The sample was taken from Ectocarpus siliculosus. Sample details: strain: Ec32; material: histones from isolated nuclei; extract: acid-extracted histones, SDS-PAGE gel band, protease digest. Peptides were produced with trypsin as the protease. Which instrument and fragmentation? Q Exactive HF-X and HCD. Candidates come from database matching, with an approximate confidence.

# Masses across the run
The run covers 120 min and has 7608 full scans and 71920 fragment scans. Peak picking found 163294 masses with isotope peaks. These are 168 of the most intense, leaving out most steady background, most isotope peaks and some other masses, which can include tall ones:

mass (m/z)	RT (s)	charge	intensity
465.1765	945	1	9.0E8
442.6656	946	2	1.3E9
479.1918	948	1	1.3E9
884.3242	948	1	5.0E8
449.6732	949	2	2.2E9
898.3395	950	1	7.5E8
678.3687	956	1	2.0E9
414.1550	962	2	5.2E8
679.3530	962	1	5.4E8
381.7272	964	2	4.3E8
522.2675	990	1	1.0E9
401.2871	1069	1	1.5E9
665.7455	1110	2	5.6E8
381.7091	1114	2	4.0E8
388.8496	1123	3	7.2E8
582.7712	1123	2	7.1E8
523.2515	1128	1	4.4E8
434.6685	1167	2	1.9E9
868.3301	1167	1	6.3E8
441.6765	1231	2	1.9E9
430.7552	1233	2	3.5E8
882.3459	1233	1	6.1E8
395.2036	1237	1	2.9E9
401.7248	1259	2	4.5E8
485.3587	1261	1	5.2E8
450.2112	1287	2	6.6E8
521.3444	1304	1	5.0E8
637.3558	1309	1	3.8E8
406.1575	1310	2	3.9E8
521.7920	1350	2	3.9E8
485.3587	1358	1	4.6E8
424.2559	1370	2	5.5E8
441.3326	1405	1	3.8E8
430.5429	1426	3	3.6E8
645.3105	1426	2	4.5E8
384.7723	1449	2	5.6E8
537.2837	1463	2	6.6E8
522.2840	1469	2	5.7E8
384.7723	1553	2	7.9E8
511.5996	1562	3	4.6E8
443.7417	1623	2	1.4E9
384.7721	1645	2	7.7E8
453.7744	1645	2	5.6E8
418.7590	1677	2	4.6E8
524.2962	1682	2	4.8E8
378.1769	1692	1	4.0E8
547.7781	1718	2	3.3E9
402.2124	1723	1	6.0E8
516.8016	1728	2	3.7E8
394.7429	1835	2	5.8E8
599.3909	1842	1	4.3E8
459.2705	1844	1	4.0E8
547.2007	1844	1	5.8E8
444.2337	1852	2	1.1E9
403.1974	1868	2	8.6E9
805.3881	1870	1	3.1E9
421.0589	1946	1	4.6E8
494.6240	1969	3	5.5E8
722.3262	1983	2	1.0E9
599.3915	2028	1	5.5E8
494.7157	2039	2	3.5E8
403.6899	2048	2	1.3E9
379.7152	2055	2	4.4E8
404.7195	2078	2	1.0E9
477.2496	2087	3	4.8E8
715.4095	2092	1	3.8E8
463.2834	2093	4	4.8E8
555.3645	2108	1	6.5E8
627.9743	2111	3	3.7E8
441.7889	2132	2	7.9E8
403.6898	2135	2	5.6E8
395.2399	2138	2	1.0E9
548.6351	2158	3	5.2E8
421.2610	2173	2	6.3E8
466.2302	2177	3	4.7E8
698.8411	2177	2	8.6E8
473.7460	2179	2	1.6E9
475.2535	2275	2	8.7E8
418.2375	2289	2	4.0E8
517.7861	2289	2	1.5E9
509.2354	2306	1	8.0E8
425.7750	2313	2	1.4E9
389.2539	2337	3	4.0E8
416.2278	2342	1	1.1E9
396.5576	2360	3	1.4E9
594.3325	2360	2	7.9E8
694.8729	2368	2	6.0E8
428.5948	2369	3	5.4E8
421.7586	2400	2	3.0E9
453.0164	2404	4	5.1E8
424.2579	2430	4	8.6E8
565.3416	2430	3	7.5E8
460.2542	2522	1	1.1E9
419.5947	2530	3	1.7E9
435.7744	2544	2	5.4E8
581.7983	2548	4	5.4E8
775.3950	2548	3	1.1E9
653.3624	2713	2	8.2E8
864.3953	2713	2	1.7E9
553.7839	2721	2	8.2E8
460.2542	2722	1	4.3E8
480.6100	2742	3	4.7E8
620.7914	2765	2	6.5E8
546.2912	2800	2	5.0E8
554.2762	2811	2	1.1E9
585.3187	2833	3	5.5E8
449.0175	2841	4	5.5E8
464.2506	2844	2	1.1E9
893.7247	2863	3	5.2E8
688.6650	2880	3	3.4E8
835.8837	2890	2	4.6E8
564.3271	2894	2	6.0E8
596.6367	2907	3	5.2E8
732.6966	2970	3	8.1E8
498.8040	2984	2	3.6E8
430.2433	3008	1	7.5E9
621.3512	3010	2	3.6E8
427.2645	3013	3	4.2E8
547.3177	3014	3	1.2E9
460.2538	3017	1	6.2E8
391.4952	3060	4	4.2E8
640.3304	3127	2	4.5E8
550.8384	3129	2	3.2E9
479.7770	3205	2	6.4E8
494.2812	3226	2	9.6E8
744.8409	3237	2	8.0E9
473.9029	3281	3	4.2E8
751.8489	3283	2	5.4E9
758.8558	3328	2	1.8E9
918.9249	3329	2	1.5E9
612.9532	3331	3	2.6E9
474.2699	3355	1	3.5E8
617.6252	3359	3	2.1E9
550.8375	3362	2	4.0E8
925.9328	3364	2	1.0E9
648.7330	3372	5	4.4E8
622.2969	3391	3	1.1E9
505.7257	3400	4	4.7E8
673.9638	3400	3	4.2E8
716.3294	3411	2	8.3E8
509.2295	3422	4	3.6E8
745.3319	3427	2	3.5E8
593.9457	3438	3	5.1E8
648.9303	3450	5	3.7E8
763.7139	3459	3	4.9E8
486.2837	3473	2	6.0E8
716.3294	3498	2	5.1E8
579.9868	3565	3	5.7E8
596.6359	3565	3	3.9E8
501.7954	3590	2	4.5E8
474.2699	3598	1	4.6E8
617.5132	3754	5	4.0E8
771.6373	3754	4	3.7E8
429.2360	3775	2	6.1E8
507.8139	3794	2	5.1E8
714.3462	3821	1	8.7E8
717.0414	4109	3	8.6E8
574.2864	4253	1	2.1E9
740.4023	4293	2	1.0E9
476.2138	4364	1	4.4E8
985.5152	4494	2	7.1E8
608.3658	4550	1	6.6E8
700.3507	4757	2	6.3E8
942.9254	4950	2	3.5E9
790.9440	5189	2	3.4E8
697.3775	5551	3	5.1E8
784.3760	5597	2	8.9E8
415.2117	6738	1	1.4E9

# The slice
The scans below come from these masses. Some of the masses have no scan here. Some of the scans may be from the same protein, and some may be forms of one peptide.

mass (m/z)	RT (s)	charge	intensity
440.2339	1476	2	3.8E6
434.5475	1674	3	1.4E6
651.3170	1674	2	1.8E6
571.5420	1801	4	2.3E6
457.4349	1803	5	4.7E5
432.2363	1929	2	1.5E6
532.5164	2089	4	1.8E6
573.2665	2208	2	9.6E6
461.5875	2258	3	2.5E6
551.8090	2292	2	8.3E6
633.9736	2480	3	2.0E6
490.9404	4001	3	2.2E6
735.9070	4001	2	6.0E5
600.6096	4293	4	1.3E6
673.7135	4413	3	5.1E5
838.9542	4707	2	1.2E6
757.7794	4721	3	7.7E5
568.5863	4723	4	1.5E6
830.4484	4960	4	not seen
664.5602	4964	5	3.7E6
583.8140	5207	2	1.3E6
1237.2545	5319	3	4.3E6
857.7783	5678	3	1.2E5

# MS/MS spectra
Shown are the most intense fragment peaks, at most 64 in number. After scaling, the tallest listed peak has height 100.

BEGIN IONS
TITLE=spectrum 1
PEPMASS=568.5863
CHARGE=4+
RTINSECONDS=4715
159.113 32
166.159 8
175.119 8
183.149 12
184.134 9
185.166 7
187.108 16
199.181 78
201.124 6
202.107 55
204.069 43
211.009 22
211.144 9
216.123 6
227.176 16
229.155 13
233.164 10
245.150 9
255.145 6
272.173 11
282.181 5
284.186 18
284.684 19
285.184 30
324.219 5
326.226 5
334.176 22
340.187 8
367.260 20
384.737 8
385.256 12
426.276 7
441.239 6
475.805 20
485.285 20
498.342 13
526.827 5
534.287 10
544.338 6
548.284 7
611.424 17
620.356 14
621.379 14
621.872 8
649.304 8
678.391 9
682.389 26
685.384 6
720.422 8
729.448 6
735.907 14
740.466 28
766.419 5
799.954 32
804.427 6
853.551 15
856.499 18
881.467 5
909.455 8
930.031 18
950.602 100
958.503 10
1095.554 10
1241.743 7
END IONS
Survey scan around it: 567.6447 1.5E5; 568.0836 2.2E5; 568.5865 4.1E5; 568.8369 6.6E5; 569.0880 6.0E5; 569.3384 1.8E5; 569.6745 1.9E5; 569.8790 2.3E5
Annotated peaks: y1 +R = 175.119, y2 +P = 272.173, y3 +L = 385.256, y4 +I = 498.342, y5 +L = 611.424, y6 +E = 740.466, y7 +L = 853.551, y8 +P = 950.602, y8(2+) = 475.805, y9(2+) +H = 544.338, y11 +PG = 1241.743, y12(2+) +N = 678.391, y13(2+) +D = 735.907, y14(2+) +K = 799.954, y15(2+) +L = 856.499, y16(2+) +F = 930.031, y16(3+) = 620.356, y18(3+) +SV = 682.389, b2 +II = 227.176, y2-17 = 255.145, a2 = 199.181, SV-28 internal = 159.113, PL-28 internal = 183.149, SV internal = 187.108, IS internal = 201.124, PL internal = 211.144, SVF internal = 334.176, PLE internal = 340.187
First choice: IISVFLKDNPGHPLELILPR
Assignment confidence: 99%
Next best: none in contention
From: 60S acidic ribosomal protein P0 (Esi_0052_0041, D8LP25)

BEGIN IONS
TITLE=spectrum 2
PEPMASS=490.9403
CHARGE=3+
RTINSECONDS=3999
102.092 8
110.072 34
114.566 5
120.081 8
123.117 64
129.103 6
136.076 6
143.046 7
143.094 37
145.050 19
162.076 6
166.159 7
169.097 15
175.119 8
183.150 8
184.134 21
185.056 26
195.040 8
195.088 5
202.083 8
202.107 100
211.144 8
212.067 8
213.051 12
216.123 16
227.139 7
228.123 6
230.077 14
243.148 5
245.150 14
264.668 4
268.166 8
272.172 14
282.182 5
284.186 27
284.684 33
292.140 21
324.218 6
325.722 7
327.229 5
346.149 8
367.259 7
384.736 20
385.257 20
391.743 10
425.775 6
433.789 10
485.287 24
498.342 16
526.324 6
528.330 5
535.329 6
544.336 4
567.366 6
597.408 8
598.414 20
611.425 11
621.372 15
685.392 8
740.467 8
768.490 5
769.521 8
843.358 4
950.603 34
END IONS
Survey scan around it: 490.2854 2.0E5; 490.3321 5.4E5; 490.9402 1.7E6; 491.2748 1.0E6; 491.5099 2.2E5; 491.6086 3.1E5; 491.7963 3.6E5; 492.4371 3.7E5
Against scan 1, the neutral mass is about 800.52 Da lighter. Recurring here: that scan's y1, y2, y3, y4, y5, y6, y8 and y9(2+).
Annotated peaks: y1 +R = 175.119, y2 +P = 272.172, y3 +L = 385.257, y4 +I = 498.342, y5 +L = 611.425, y6 +E = 740.467, y8 +PL = 950.603, y9(2+) +H = 544.336, y11(2+) +PG = 621.372, b2 +DN = 230.077, y9-18(2+) = 535.329, b2-18 = 212.067, b2-17 = 213.051, b8-17 = 843.358, a2 = 202.083, PGH internal = 292.140, imm(H) = 110.072
First choice: DNPGHPLELILPR
Assignment confidence: 99%
Next best: none in contention
From: 60S acidic ribosomal protein P0 (Esi_0052_0041, D8LP25)

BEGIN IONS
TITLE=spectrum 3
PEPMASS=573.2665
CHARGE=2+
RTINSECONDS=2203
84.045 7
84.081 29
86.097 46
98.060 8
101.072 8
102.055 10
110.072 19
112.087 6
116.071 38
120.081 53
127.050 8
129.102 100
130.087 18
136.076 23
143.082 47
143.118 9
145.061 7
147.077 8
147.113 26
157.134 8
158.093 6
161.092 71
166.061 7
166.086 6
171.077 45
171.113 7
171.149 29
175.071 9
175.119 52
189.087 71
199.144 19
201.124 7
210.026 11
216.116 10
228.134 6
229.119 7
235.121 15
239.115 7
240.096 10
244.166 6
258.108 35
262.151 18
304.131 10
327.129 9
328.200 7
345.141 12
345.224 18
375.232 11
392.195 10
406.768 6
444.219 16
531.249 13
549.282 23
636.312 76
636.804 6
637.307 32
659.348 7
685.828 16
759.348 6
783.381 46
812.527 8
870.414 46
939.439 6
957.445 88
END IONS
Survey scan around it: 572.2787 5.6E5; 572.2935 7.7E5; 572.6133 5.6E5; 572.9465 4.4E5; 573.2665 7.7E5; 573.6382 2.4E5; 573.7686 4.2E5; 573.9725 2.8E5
Annotated peaks: y4 = 549.282, y5 +S = 636.312, y6 +F = 783.381, y6(2+) = 392.195, y7 +S = 870.414, y8 +S = 957.445, b2 +ST = 189.087, y8-18 = 939.439, b2-18 = 171.077, b3-18 = 258.108, b4-18 = 345.141, a2 = 161.092, SS-28 internal = 147.077, SS internal = 175.071, LS internal = 201.124, imm(L/I) = 86.097, imm(F) = 120.081
First choice: STSSFSC[+57.0215]LSR[+14.0157]
Assignment confidence: 90%
Next best: none in contention
From: Keratin, type II cytoskeletal 2 epidermal (KRT2, P35908, Homo sapiens) (or a close relative), a common contaminant

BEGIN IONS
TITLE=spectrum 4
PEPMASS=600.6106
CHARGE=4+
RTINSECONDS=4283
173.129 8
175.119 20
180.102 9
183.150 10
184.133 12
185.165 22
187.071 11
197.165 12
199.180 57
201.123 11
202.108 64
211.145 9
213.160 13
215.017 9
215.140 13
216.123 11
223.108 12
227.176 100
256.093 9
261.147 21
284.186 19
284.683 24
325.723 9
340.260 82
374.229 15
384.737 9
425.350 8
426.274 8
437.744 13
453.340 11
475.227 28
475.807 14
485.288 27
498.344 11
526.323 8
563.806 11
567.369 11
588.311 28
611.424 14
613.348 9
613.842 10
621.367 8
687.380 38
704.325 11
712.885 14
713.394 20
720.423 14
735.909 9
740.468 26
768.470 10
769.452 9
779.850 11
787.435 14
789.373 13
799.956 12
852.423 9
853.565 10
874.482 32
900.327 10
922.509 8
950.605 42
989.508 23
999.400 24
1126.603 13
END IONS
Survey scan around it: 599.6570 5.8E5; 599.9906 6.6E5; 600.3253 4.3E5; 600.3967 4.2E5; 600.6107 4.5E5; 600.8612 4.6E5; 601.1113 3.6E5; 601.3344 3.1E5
Compared with scan 1, the neutral mass is about 128.10 Da heavier. Shared peaks include scan 1's y1, y4, y5, y6, y8, y8(2+), y13(2+) and y14(2+).
Annotated peaks: y1 +R = 175.119, y4 +ILP = 498.344, y5 +L = 611.424, y6 +E = 740.468, y8 +PL = 950.605, y8(2+) = 475.807, y11(2+) +PGH = 621.367, y13(2+) +DN = 735.909, y14(2+) +K = 799.956
First choice: KIISVFLKDNPGHPLELILPR
Assignment confidence: 90%
Next best: none in contention
From: 60S acidic ribosomal protein P0 (Esi_0052_0041, D8LP25)

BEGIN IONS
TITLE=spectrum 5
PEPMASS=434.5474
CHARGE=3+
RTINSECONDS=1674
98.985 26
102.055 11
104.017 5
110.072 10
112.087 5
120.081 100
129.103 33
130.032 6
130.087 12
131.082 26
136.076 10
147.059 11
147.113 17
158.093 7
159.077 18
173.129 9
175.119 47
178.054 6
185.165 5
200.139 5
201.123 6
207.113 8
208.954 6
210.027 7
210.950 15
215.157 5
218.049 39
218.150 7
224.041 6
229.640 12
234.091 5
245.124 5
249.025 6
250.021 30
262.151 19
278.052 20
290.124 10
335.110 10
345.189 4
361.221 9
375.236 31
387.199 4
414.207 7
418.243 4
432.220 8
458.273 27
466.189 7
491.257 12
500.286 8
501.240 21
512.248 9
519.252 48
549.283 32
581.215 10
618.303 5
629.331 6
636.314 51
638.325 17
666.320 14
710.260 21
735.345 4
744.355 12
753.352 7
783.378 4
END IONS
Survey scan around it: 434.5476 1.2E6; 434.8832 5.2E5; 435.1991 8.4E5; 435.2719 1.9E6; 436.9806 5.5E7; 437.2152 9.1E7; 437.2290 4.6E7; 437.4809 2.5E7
Relative to scan 3, this peptide measures about 156.10 Da heavier. The peaks in common include that scan's y4, y5 and y6. Shifted by that mass: that scan's b2 to 345.189 (b3 here).
Annotated peaks: y4 = 549.283, y5 +S = 636.314, y6 +F = 783.378, b3 +RST = 345.189, b4 +S = 432.220, b5 +S = 519.252, b6 +F = 666.320, b7 +S = 753.352, y5-18 = 618.303, b4-18 = 414.207, b5-18 = 501.240, b7-18 = 735.345, a5 = 491.257, a6 = 638.325, imm(R-17) = 112.087, imm(F) = 120.081
First choice: RSTSSFSC[+57.0215]LSR[+14.0157]
Assignment confidence: 90%
Next best: none in contention
From: Keratin, type II cytoskeletal 2 epidermal (KRT2, P35908, Homo sapiens) (or a close relative), a common contaminant
Probably co-isolated: TRELEDTPSVR/3 at m/z 434.89, with y1 = 175.119, y3 = 361.221, b3 = 387.199, y4 = 458.273, b4 = 500.286, b6 = 744.355

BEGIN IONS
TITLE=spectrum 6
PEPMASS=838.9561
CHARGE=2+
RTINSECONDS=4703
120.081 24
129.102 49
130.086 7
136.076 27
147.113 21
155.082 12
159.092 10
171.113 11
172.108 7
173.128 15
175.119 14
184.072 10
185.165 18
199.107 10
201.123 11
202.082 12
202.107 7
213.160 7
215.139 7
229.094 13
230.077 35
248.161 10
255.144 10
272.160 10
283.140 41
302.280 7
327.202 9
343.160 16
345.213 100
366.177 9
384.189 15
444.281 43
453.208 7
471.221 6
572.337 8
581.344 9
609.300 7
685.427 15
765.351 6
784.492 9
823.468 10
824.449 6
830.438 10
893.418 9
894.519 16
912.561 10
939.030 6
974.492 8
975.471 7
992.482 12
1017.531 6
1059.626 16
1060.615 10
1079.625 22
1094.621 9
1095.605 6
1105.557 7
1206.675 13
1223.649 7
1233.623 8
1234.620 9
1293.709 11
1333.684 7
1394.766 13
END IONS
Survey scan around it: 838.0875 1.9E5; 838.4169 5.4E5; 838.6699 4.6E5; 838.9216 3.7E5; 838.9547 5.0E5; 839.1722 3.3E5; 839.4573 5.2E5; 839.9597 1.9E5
Annotated peaks: y1 +K = 147.113, y2 +T = 248.161, y3 +P = 345.213, y4 +V = 444.281, y5 +Q = 572.337, y6 +L = 685.427, y7 +V = 784.492, y8 +Q = 912.561, y9 +F = 1059.626, y10 +F = 1206.675, y11 +S = 1293.709, y12 +T = 1394.766, b2 +PG = 155.082, b3 +Q = 283.140, b4 +T = 384.189, b5 +S = 471.221, b7 +FF = 765.351, b8 +Q = 893.418, b9 +V = 992.482, b10 +L = 1105.557, b11 +Q = 1233.623, y1-18 = 129.102, y1-17 = 130.086, y3-18 = 327.202, b4-18 = 366.177, b5-18 = 453.208, b9-18 = 974.492, b9-17 = 975.471, a3 = 255.144, parent-17(2+) = 830.438, PT-28 internal = 171.113, VL-28 internal = 185.165, PT internal = 199.107, VL internal = 213.160, imm(F) = 120.081, b11 iso1 = 1234.620
First choice: PGQTSFFQVLQVPTK
Assignment confidence: 99%
Next best: none in contention
From: 60S acidic ribosomal protein P0 (Esi_0052_0041, D8LP25)

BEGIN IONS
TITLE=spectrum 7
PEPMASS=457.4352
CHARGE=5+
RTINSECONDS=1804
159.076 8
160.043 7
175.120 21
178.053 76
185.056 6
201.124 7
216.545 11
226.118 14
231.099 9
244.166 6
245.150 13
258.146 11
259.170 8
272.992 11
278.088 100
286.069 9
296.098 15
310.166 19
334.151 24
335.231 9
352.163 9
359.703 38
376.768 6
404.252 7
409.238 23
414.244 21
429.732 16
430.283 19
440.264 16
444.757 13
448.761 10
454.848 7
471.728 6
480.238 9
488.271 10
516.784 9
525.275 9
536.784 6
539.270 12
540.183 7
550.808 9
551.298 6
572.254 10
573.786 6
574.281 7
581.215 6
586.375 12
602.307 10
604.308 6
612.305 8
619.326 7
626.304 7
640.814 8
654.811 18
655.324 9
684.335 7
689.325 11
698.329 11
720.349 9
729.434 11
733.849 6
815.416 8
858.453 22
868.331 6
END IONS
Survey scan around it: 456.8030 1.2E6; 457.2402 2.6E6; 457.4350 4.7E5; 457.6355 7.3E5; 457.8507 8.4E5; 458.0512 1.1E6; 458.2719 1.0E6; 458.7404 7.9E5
Annotated peaks: y1 +R = 175.120, y6 = 619.326, y6(2+) = 310.166, y7(2+) +V = 359.703, y8(2+) +V = 409.238, y9(2+) +A = 444.757, y10(2+) +S = 488.271, y11(2+) +G = 516.784, b9(2+) = 352.163, b12(2+) +R[+14.0157]GF = 539.270, b14(2+) +SS = 626.304, b15(2+) +G = 654.811, b16(2+) +S = 698.329, b17(2+) +A = 733.849, y6-17 = 602.307, y12-18(2+) = 551.298, b13-18(2+) = 573.786, b13-17(2+) = 574.281, b16-18(2+) = 689.325, SAV internal = 258.146
First choice: GRGGGGGGFR[+14.0157]GFSSGSAVVSGGSRR
Assignment confidence: 45%
Next best: GR[+14.0157]GGGGGGFRGFSSGSAVVSGGSRR, probability 45%
Too few site-determining ions to place the modification firmly.
From: Keratin, type II cytoskeletal 2 epidermal (KRT2, P35908, Homo sapiens) (or a close relative), a common contaminant

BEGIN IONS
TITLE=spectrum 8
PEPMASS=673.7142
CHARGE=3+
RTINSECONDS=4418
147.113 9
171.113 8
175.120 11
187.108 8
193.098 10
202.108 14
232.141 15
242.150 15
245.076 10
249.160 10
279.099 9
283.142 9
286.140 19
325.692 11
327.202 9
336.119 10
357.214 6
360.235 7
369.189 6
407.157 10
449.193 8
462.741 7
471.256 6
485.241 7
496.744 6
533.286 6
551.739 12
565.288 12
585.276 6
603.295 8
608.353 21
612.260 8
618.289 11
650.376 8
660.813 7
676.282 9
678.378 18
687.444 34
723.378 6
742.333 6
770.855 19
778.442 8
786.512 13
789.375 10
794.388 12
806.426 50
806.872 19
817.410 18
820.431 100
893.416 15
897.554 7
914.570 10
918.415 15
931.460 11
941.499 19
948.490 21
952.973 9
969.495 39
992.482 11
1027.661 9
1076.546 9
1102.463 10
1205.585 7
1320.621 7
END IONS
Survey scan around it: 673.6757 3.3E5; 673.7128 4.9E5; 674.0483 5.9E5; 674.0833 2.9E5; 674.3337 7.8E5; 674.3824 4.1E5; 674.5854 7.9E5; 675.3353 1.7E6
Relative to scan 6, the neutral mass is about 342.22 Da heavier. Shared peaks include scan 6's b3, b8, b9 and y1. Shifted by that mass: scan 6's y3 to 687.444 (y6 here), y4 to 786.512 (y7 here), y5 to 914.570 (y8 here), y6 to 1027.661 (y9 here).
Annotated peaks: y1 +K = 147.113, y6 = 687.444, y7 +V = 786.512, y8 +Q = 914.570, y9 +L = 1027.661, b3 +PGQ = 283.142, b6 +TSF = 618.289, b8 +FQ = 893.416, b9 +V = 992.482, y8-17 = 897.554
First choice: PGQTSFFQVLQVPTKITK
Assignment confidence: 90%
Next best: none in contention
From: 60S acidic ribosomal protein P0 (Esi_0052_0041, D8LP25)

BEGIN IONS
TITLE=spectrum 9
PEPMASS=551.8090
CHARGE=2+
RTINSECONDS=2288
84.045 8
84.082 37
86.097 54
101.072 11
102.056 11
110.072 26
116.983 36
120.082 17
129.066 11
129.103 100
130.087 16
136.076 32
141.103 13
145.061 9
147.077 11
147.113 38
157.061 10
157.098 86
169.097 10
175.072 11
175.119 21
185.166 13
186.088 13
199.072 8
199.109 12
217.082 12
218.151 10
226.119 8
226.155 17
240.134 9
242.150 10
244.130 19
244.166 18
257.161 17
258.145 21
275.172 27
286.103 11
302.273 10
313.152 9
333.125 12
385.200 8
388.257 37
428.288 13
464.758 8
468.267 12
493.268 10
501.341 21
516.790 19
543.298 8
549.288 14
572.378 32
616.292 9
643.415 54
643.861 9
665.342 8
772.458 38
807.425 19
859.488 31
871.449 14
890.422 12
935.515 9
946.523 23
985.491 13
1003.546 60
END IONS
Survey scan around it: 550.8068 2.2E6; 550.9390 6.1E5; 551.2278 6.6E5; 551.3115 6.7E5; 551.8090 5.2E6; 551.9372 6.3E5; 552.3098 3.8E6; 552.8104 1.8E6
Annotated peaks: y1 +K = 147.113, y2 +Q = 275.172, y3 +L = 388.257, y4 +L = 501.341, y5 +A = 572.378, y6 +A = 643.415, y7 +E = 772.458, y8 +S = 859.488, y9 +S = 946.523, y10 +G = 1003.546, b2 +VG = 157.098, b3 +S = 244.130, y1-17 = 130.087, y2-18 = 257.161, y2-17 = 258.145, y9-18(2+) = 464.758, y10-18(2+) = 493.268, b3-18 = 226.119, b4-18 = 313.152, a2 = 129.103, parent-17(2+) = 543.298, GS internal = 145.061, SS-28 internal = 147.077, SS-18 internal = 157.061, SS internal = 175.072, SE-18 internal = 199.072, SE internal = 217.082, LQ internal = 242.150, imm(E-18) = 84.045, imm(K-17) = 84.082, imm(L/I) = 86.097, imm(Q) = 101.072, imm(E) = 102.056
First choice: VGSSEAALLQK
Assignment confidence: 99%
Next best: none in contention
From: 60S acidic ribosomal protein P0 (Esi_0052_0041, D8LP25)

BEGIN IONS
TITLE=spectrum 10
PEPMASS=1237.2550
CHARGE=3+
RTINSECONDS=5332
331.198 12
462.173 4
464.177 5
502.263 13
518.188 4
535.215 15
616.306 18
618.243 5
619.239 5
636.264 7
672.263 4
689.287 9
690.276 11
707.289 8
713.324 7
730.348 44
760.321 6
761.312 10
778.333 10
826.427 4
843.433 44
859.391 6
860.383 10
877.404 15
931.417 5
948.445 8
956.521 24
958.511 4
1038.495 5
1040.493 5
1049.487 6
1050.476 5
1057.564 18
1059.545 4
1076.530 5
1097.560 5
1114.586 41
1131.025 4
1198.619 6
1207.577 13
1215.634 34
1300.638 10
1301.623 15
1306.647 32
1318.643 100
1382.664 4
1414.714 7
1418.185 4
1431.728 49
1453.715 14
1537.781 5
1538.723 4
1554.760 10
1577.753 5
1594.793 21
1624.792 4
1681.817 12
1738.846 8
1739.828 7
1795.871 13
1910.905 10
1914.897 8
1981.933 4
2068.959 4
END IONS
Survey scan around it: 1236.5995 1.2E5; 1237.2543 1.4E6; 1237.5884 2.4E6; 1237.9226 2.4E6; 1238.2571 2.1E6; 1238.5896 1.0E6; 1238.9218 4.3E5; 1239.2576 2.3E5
Annotated peaks: none made
First choice: unknown

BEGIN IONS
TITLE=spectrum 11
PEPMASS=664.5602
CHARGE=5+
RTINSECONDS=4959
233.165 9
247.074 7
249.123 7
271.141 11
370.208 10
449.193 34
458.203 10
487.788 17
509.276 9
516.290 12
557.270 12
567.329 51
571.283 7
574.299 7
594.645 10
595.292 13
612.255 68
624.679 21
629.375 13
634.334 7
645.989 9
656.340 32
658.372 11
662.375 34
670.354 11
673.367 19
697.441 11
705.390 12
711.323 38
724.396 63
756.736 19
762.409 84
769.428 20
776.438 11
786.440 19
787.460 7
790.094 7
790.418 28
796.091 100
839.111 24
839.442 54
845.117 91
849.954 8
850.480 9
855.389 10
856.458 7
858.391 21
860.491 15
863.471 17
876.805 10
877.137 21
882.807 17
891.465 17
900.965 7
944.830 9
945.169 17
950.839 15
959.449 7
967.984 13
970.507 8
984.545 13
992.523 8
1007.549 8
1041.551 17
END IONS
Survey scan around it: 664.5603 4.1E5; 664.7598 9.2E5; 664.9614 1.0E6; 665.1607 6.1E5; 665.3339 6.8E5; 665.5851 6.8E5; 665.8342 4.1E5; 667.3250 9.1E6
Annotated peaks: y9(2+) = 487.788, y15(2+) = 850.480, y15(3+) = 567.329, y17(3+) +GD = 624.679, y18(3+) +L = 662.375, y19(3+) +E = 705.390, y20(3+) +G = 724.396, y21(3+) +N = 762.409, y22(3+) +T = 796.091, y23(3+) +F = 845.117, y24(3+) +I = 882.807, y26(3+) +GF = 950.839, b4 = 370.208, b7 +VGF = 673.367, b8 +I = 786.440, y18-17(2+) = 984.545, b6-17 = 509.276, b7-17 = 656.340, b8-17 = 769.428, FT internal = 249.123, VGN internal = 271.141
First choice: VVGNVGFIFTNGELGDIRDVIEAHRVPAPAR
Assignment confidence: 90%
Next best: none in contention
From: 60S acidic ribosomal protein P0 (Esi_0052_0041, D8LP25)

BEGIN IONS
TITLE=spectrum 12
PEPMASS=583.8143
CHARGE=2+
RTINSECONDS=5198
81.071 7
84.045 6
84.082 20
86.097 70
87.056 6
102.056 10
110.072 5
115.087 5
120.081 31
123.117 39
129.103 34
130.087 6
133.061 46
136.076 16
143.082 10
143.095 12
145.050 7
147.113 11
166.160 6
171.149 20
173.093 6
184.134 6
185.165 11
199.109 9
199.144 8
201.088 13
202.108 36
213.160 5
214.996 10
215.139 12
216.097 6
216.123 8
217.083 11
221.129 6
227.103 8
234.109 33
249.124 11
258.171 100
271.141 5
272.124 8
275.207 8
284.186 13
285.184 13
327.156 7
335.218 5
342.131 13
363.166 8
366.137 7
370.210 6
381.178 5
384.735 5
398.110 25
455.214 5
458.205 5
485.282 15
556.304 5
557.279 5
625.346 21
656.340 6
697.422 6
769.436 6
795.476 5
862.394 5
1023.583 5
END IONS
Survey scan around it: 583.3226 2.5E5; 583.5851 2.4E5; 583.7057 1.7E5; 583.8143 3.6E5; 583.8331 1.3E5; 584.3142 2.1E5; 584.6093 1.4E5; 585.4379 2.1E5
Annotated peaks: y1 +N = 133.061, y2 +T = 234.109, y3 +F = 381.178, b2 +VV = 199.144, b4 +GN = 370.210, y2-18 = 216.097, y2-17 = 217.083, y3-18 = 363.166, b7-17 = 656.340, a2 = 171.149, VGN internal = 271.141, imm(L/I) = 86.097, imm(N) = 87.056, imm(F) = 120.081
First choice: VVGNVGFIFTN
Assignment confidence: 99%
Next best: none in contention
From: 60S acidic ribosomal protein P0 (Esi_0052_0041, D8LP25)

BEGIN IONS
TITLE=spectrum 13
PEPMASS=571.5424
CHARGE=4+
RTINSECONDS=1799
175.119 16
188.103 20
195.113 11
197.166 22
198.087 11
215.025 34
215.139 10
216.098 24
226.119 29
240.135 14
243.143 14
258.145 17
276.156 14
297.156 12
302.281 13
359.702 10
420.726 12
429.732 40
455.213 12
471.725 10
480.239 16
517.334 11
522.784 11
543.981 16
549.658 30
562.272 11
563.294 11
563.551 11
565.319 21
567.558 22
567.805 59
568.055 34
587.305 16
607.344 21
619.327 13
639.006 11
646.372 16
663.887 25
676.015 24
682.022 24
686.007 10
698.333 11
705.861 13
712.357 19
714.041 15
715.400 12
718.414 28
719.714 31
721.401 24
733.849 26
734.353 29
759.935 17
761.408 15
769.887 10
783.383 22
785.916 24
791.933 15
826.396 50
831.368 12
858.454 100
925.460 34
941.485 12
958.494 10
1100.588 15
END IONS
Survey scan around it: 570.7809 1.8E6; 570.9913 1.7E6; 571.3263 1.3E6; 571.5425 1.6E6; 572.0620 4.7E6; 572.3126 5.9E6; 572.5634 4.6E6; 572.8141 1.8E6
Annotated peaks: y1 +R = 175.119, y6 = 619.327, y7(2+) +V = 359.702, y7(3+) = 240.135, y15(2+) = 705.861, b16(2+) = 698.333, b17(2+) +A = 733.849, b18(2+) +V = 783.383, b17(2+) iso1 = 734.353
First choice: GRGGGGGGFR[+14.0157]GFSSGSAVVSGGSRR
Assignment confidence: 45%
Next best: GR[+14.0157]GGGGGGFRGFSSGSAVVSGGSRR, probability 45%
Too few site-determining ions to place the modification firmly.
From: Keratin, type II cytoskeletal 2 epidermal (KRT2, P35908, Homo sapiens) (or a close relative), a common contaminant
Probably co-isolated: KIESEKEDLINKPDEIKEK/4 at m/z 572.06, with y2 = 276.156, y4 = 517.334, b5 = 587.305, b6 = 715.400, y6 = 761.408, y7 = 858.454

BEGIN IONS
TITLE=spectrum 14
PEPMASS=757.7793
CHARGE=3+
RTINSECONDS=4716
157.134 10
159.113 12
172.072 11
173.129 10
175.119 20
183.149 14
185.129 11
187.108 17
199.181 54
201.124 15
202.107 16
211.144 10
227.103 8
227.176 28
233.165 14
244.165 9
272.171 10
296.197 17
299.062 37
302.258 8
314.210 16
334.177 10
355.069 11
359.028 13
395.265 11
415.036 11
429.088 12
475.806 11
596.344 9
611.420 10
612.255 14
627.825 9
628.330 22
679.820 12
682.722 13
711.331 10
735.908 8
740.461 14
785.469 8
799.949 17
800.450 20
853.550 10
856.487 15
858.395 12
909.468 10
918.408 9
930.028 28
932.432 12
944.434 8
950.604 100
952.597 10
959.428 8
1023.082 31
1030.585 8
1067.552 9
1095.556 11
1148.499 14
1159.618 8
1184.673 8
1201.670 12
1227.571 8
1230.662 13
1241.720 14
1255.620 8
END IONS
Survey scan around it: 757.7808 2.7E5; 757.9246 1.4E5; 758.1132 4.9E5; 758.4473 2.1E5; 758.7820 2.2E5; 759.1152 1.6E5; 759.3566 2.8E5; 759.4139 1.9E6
Same neutral mass as scan 1, in a different charge state and at about the same time. The peaks in common include that scan's y7, y8, y8(2+), y11, y13(2+), y14(2+), y15(2+) and y16(2+).
Annotated peaks: y1 +R = 175.119, y2 +P = 272.171, y5 +LIL = 611.420, y6 +E = 740.461, y7 +L = 853.550, y8 +P = 950.604, y8(2+) = 475.806, y11 +PGH = 1241.720, y13(2+) +DN = 735.908, y14(2+) +K = 799.949, y15(2+) +L = 856.487, y16(2+) +F = 930.028, y18(2+) +SV = 1023.082, b2 +II = 227.176, b3 +S = 314.210, b9 = 1030.585, b11 +PG = 1184.673, b3-18 = 296.197, b4-18 = 395.265, a2 = 199.181, SV-28 internal = 159.113, IS-28 internal = 173.129, PL-28 internal = 183.149, SV internal = 187.108, IS internal = 201.124, PL internal = 211.144, SVF internal = 334.177, y14(2+) iso1 = 800.450
First choice: IISVFLKDNPGHPLELILPR
Assignment confidence: 99%
Next best: none in contention
From: 60S acidic ribosomal protein P0 (Esi_0052_0041, D8LP25)

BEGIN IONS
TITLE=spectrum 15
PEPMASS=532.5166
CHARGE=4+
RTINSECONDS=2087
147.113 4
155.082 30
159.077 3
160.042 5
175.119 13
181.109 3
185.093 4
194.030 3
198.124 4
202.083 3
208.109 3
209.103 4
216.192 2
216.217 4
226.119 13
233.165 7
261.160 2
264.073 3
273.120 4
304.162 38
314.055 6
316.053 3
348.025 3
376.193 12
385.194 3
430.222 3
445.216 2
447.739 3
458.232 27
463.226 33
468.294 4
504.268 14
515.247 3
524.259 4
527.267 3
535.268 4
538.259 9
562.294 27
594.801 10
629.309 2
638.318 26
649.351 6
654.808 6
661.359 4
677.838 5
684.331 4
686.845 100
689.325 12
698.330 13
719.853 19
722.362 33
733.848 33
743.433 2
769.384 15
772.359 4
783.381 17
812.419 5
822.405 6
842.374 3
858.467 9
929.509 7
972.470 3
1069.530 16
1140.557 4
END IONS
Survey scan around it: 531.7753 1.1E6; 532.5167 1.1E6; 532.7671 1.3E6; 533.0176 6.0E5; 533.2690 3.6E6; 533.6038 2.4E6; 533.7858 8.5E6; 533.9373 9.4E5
Annotated peaks: y1 +R = 175.119, y4 +GGS = 376.193, y5 +S = 463.226, y6 +V = 562.294, y7 +V = 661.359, b5 = 385.194, b15(2+) = 654.808, b16(2+) +S = 698.330, b17(2+) +A = 733.848, b18(2+) +V = 783.381, y5-18 = 445.216, b16-18(2+) = 689.325, SGG internal = 202.083
First choice: GRGGGGGGFR[+14.0157]GFSSGSAVVSGGSR
Assignment confidence: 80%
Next best: GR[+14.0157]GGGGGGFRGFSSGSAVVSGGSR, probability 10%
Too few site-determining ions to place the modification firmly.
From: Keratin, type II cytoskeletal 2 epidermal (KRT2, P35908, Homo sapiens) (or a close relative), a common contaminant

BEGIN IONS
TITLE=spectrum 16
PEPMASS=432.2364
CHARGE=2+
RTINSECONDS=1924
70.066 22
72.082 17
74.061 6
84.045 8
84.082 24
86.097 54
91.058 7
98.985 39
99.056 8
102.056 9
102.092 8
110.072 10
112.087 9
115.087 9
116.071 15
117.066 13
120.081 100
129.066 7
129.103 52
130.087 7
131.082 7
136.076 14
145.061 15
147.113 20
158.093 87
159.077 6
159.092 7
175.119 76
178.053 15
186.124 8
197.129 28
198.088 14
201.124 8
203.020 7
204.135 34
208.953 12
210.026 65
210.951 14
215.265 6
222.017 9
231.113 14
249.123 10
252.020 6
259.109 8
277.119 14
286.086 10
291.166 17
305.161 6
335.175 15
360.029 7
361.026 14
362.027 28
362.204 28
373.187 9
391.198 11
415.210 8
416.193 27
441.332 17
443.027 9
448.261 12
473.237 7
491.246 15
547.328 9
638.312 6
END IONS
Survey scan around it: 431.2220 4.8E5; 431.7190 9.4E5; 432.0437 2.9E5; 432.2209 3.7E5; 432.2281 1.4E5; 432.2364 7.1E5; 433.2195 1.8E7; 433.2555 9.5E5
Annotated peaks: y1 +K = 147.113, y2 +G = 204.135, y3 +M = 335.175, y4 +L = 448.261, y5 +V = 547.328, b2 +GS = 145.061, y1-18 = 129.103, y1-17 = 130.087, y2-18 = 186.124, b3-18 = 198.088, a2 = 117.066, imm(V) = 72.082, imm(T) = 74.061, imm(K-17) = 84.082, imm(L/I) = 86.097
First choice: GSATVLMGK
Assignment confidence: 99%
Next best: none in contention
From: 60S acidic ribosomal protein P0 (Esi_0052_0041, D8LP25)

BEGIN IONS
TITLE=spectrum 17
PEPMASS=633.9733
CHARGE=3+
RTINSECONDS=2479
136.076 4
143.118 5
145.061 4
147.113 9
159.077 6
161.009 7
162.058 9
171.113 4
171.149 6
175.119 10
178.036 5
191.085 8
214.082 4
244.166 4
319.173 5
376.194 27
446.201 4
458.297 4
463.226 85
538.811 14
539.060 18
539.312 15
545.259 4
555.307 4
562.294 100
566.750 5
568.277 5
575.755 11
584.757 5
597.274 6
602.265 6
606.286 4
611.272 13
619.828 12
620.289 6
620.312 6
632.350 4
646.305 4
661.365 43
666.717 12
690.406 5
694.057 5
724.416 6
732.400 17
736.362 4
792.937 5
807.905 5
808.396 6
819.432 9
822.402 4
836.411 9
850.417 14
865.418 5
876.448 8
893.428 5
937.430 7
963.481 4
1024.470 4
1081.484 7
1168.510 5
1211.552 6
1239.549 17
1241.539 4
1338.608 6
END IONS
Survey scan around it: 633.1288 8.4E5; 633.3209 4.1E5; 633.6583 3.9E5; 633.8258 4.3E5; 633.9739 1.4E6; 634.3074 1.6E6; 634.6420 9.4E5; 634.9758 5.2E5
Annotated peaks: y1 +R = 175.119, y3 +GS = 319.173, y4 +G = 376.194, y5 +S = 463.226, y6 +V = 562.294, y7 +V = 661.365, y8 +A = 732.400, y9 +S = 819.432, y10 +G = 876.448, y11 +S = 963.481, y17(2+) = 807.905, y18(2+) +G = 836.411, y20(2+) +GG = 893.428, b8 = 646.305, b11 +GFS = 937.430, b12 +S = 1024.470, b13 +G = 1081.484, b14 +S = 1168.510, b14(2+) = 584.757, b15 +A = 1239.549, b15(2+) = 620.289, b16 +V = 1338.608, y5-17 = 446.201, y6-17 = 545.259, b14-18(2+) = 575.755, b15-18(2+) = 611.272, a15 = 1211.552, AV-28 internal = 143.118, SG internal = 145.061, SA internal = 159.077, AV internal = 171.113
First choice: GGGGGGFRGFSSGSAVVSGGSR
Assignment confidence: 99%
Next best: none in contention
From: Keratin, type II cytoskeletal 2 epidermal (KRT2, P35908, Homo sapiens) (or a close relative), a common contaminant

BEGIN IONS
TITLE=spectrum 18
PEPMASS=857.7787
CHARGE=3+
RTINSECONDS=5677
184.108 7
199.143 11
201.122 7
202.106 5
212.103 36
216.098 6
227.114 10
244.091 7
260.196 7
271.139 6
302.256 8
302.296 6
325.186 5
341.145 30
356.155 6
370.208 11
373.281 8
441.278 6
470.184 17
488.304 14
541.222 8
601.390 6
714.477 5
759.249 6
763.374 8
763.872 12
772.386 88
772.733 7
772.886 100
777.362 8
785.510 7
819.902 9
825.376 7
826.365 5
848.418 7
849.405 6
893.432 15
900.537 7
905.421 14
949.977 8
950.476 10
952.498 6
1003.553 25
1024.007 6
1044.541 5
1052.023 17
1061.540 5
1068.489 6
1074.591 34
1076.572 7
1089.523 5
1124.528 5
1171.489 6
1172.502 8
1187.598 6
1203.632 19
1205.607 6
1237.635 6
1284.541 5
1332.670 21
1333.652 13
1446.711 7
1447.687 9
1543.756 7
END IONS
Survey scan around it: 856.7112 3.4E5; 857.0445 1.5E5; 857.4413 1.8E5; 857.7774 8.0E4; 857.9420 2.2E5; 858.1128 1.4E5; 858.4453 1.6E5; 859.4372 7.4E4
Annotated peaks: y2 +AH = 227.114, y3 +E = 356.155, y8 = 952.498, y11 +LGD = 1237.635, y15(2+) = 819.902, y16(2+) +F = 893.432, y17(2+) +I = 949.977, y19(2+) +GF = 1052.023, b2 +VV = 199.143, b4 +GN = 370.208, b12 = 1205.607, b12-18 = 1187.598, y17(2+) iso1 = 950.476
First choice: VVGNVGFIFTNGELGDIRDVIEAH
Assignment confidence: 90%
Next best: none in contention
From: 60S acidic ribosomal protein P0 (Esi_0052_0041, D8LP25)

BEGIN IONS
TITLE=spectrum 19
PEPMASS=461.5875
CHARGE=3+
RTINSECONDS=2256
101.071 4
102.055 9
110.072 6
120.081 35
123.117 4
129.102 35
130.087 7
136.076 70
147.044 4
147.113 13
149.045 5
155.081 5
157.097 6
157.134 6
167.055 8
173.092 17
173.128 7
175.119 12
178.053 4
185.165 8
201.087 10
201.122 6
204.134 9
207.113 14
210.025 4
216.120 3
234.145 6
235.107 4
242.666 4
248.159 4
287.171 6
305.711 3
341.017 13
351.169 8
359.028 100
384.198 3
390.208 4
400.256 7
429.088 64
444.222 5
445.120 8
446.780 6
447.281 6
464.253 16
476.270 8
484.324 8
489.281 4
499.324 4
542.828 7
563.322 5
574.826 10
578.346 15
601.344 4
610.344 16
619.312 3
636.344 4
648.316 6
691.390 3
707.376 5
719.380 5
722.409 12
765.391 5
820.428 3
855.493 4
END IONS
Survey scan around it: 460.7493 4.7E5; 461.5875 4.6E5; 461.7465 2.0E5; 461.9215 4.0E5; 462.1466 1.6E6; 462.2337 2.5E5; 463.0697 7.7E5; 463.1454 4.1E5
Annotated peaks: y1 +K = 147.113, y2 +G = 204.134, y3 +M[+15.9949] = 351.169, y4 +L = 464.253, y5 +V = 563.322, y11(2+) = 574.826, y12(2+) +A = 610.344, b2 +YA = 235.107, b7 = 719.380, b8 +T = 820.428, y1-18 = 129.102, y1-17 = 130.087, y3-64 = 287.171, y4-64 = 400.256, y5-64 = 499.324, y11-64(2+) = 542.828, y12-64(2+) = 578.346, y12-18(2+) = 601.344, a2 = 207.113, a7 = 691.390, imm(Y) = 136.076
First choice: YALRGSATVLM[+15.9949]GK
Assignment confidence: 99%
Next best: none in contention
From: 60S acidic ribosomal protein P0 (Esi_0052_0041, D8LP25)

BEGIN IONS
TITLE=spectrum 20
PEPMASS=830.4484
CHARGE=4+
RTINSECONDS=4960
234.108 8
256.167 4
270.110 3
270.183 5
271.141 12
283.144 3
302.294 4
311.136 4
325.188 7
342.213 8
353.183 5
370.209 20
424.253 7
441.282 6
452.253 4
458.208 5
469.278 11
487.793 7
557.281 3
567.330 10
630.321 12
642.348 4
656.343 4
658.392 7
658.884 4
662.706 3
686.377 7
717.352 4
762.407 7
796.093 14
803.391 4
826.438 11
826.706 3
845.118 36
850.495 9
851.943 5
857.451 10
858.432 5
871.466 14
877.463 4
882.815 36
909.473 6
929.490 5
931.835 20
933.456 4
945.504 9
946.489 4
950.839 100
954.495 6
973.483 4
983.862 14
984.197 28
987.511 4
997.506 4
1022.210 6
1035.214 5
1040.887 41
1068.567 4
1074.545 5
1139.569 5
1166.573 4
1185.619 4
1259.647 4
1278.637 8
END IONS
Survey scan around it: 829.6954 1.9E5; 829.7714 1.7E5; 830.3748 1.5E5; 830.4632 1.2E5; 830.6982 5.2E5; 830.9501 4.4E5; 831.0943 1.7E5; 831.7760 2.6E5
The same neutral mass as scan 11, in a different charge state and at about the same time. Shared peaks include scan 11's y9(2+), y15(2+), y15(3+), y21(3+), y22(3+), y23(3+), y24(3+) and y26(3+).
Annotated peaks: y9(2+) = 487.793, y12(2+) +VIE = 658.392, y15(2+) +IRD = 850.495, y15(3+) = 567.330, y21(3+) = 762.407, y22(3+) +T = 796.093, y23(3+) +F = 845.118, y24(3+) +I = 882.815, y25(3+) +F = 931.835, y26(3+) +G = 950.839, y27(3+) +V = 983.862, y29(3+) +GN = 1040.887, b3 +VVG = 256.167, b4 +N = 370.209, b5 +V = 469.278, b4-17 = 353.183, b5-17 = 452.253, b7-17 = 656.343, a4 = 342.213, a5 = 441.282, VGN internal = 271.141, y27(3+) iso1 = 984.197
First choice: VVGNVGFIFTNGELGDIRDVIEAHRVPAPAR
Assignment confidence: 90%
Next best: none in contention
From: 60S acidic ribosomal protein P0 (Esi_0052_0041, D8LP25)

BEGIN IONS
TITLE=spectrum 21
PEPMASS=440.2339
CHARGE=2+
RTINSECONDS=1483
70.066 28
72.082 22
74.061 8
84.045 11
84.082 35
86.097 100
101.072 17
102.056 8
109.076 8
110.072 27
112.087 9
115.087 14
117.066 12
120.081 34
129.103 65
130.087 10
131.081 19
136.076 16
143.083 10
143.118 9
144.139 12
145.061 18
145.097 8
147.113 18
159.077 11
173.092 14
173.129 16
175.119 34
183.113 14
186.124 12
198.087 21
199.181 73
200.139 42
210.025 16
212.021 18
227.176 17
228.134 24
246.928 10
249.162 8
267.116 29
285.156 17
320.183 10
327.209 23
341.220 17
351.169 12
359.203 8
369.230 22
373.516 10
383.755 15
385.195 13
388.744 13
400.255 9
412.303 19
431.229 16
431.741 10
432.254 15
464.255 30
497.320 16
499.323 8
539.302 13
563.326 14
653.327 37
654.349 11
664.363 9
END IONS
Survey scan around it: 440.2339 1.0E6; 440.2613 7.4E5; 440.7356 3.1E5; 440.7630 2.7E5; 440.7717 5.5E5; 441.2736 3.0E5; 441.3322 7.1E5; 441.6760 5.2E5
Compared with scan 16, the neutral mass is about 16.00 Da heavier. Shared peaks include that scan's b2 and y1. Shifted by that mass: that scan's y3 to 351.169, y4 to 464.255, y5 to 563.326.
Annotated peaks: y1 +K = 147.113, y3 +M[+15.9949]G = 351.169, y4 +L = 464.255, y5 +V = 563.326, y6 +T = 664.363, b2 +GS = 145.061, y1-18 = 129.103, y1-17 = 130.087, y2-18 = 186.124, y4-64 = 400.255, y5-64 = 499.323, y7-18(2+) = 359.203, b3-18 = 198.087, a2 = 117.066, parent-18(2+) = 431.229, imm(V) = 72.082, imm(T) = 74.061, imm(K-17) = 84.082, imm(L/I) = 86.097
First choice: GSATVLM[+15.9949]GK
Assignment confidence: 99%
Next best: none in contention
From: 60S acidic ribosomal protein P0 (Esi_0052_0041, D8LP25)

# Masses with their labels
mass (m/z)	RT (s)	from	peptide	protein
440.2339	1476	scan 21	GSATVLM[+15.9949]GK	60S acidic ribosomal protein P0 (D8LP25)
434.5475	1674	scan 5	RSTSSFSC[+57.0215]LSR[+14.0157]	KRT2 of Homo sapiens (or a close relative), a contaminant
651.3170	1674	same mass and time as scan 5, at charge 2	RSTSSFSC[+57.0215]LSR[+14.0157]	KRT2 of Homo sapiens (or a close relative), a contaminant
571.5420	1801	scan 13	GRGGGGGGFR[+14.0157]GFSSGSAVVSGGSRR (site uncertain)	KRT2 of Homo sapiens (or a close relative), a contaminant
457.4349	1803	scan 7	GRGGGGGGFR[+14.0157]GFSSGSAVVSGGSRR (site uncertain)	KRT2 of Homo sapiens (or a close relative), a contaminant
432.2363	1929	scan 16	GSATVLMGK	60S acidic ribosomal protein P0 (D8LP25)
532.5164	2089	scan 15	GRGGGGGGFR[+14.0157]GFSSGSAVVSGGSR (site uncertain)	KRT2 of Homo sapiens (or a close relative), a contaminant
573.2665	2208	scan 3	STSSFSC[+57.0215]LSR[+14.0157]	KRT2 of Homo sapiens (or a close relative), a contaminant
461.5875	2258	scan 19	YALRGSATVLM[+15.9949]GK	60S acidic ribosomal protein P0 (D8LP25)
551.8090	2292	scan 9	VGSSEAALLQK	60S acidic ribosomal protein P0 (D8LP25)
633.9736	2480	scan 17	GGGGGGFRGFSSGSAVVSGGSR	KRT2 of Homo sapiens (or a close relative), a contaminant
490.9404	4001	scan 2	DNPGHPLELILPR	60S acidic ribosomal protein P0 (D8LP25)
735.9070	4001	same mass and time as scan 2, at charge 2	DNPGHPLELILPR	60S acidic ribosomal protein P0 (D8LP25)
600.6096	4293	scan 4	KIISVFLKDNPGHPLELILPR	60S acidic ribosomal protein P0 (D8LP25)
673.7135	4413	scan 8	PGQTSFFQVLQVPTKITK	60S acidic ribosomal protein P0 (D8LP25)
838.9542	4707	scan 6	PGQTSFFQVLQVPTK	60S acidic ribosomal protein P0 (D8LP25)
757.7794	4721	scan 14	IISVFLKDNPGHPLELILPR	60S acidic ribosomal protein P0 (D8LP25)
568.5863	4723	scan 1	IISVFLKDNPGHPLELILPR	60S acidic ribosomal protein P0 (D8LP25)
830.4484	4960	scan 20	VVGNVGFIFTNGELGDIRDVIEAHRVPAPAR	60S acidic ribosomal protein P0 (D8LP25)
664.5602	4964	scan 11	VVGNVGFIFTNGELGDIRDVIEAHRVPAPAR	60S acidic ribosomal protein P0 (D8LP25)
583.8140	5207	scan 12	VVGNVGFIFTN	60S acidic ribosomal protein P0 (D8LP25)
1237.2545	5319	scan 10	unassigned	-
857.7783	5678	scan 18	VVGNVGFIFTNGELGDIRDVIEAH	60S acidic ribosomal protein P0 (D8LP25)

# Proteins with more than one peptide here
- Scans 1, 2, 4, 6, 8, 9, 11, 12, 14, 16, 18, 19, 20 and 21: 11 peptides of 60S acidic ribosomal protein P0 (Esi_0052_0041, D8LP25). These scans cover residues 6-18, 24-75, 95-112 and 130-140 of its 285 residues.
- Scans 3, 5, 7, 13, 15 and 17: 5 peptides of Keratin, type II cytoskeletal 2 epidermal (KRT2, P35908, Homo sapiens), a common contaminant. These scans cover residues 11-45 of its 639 residues.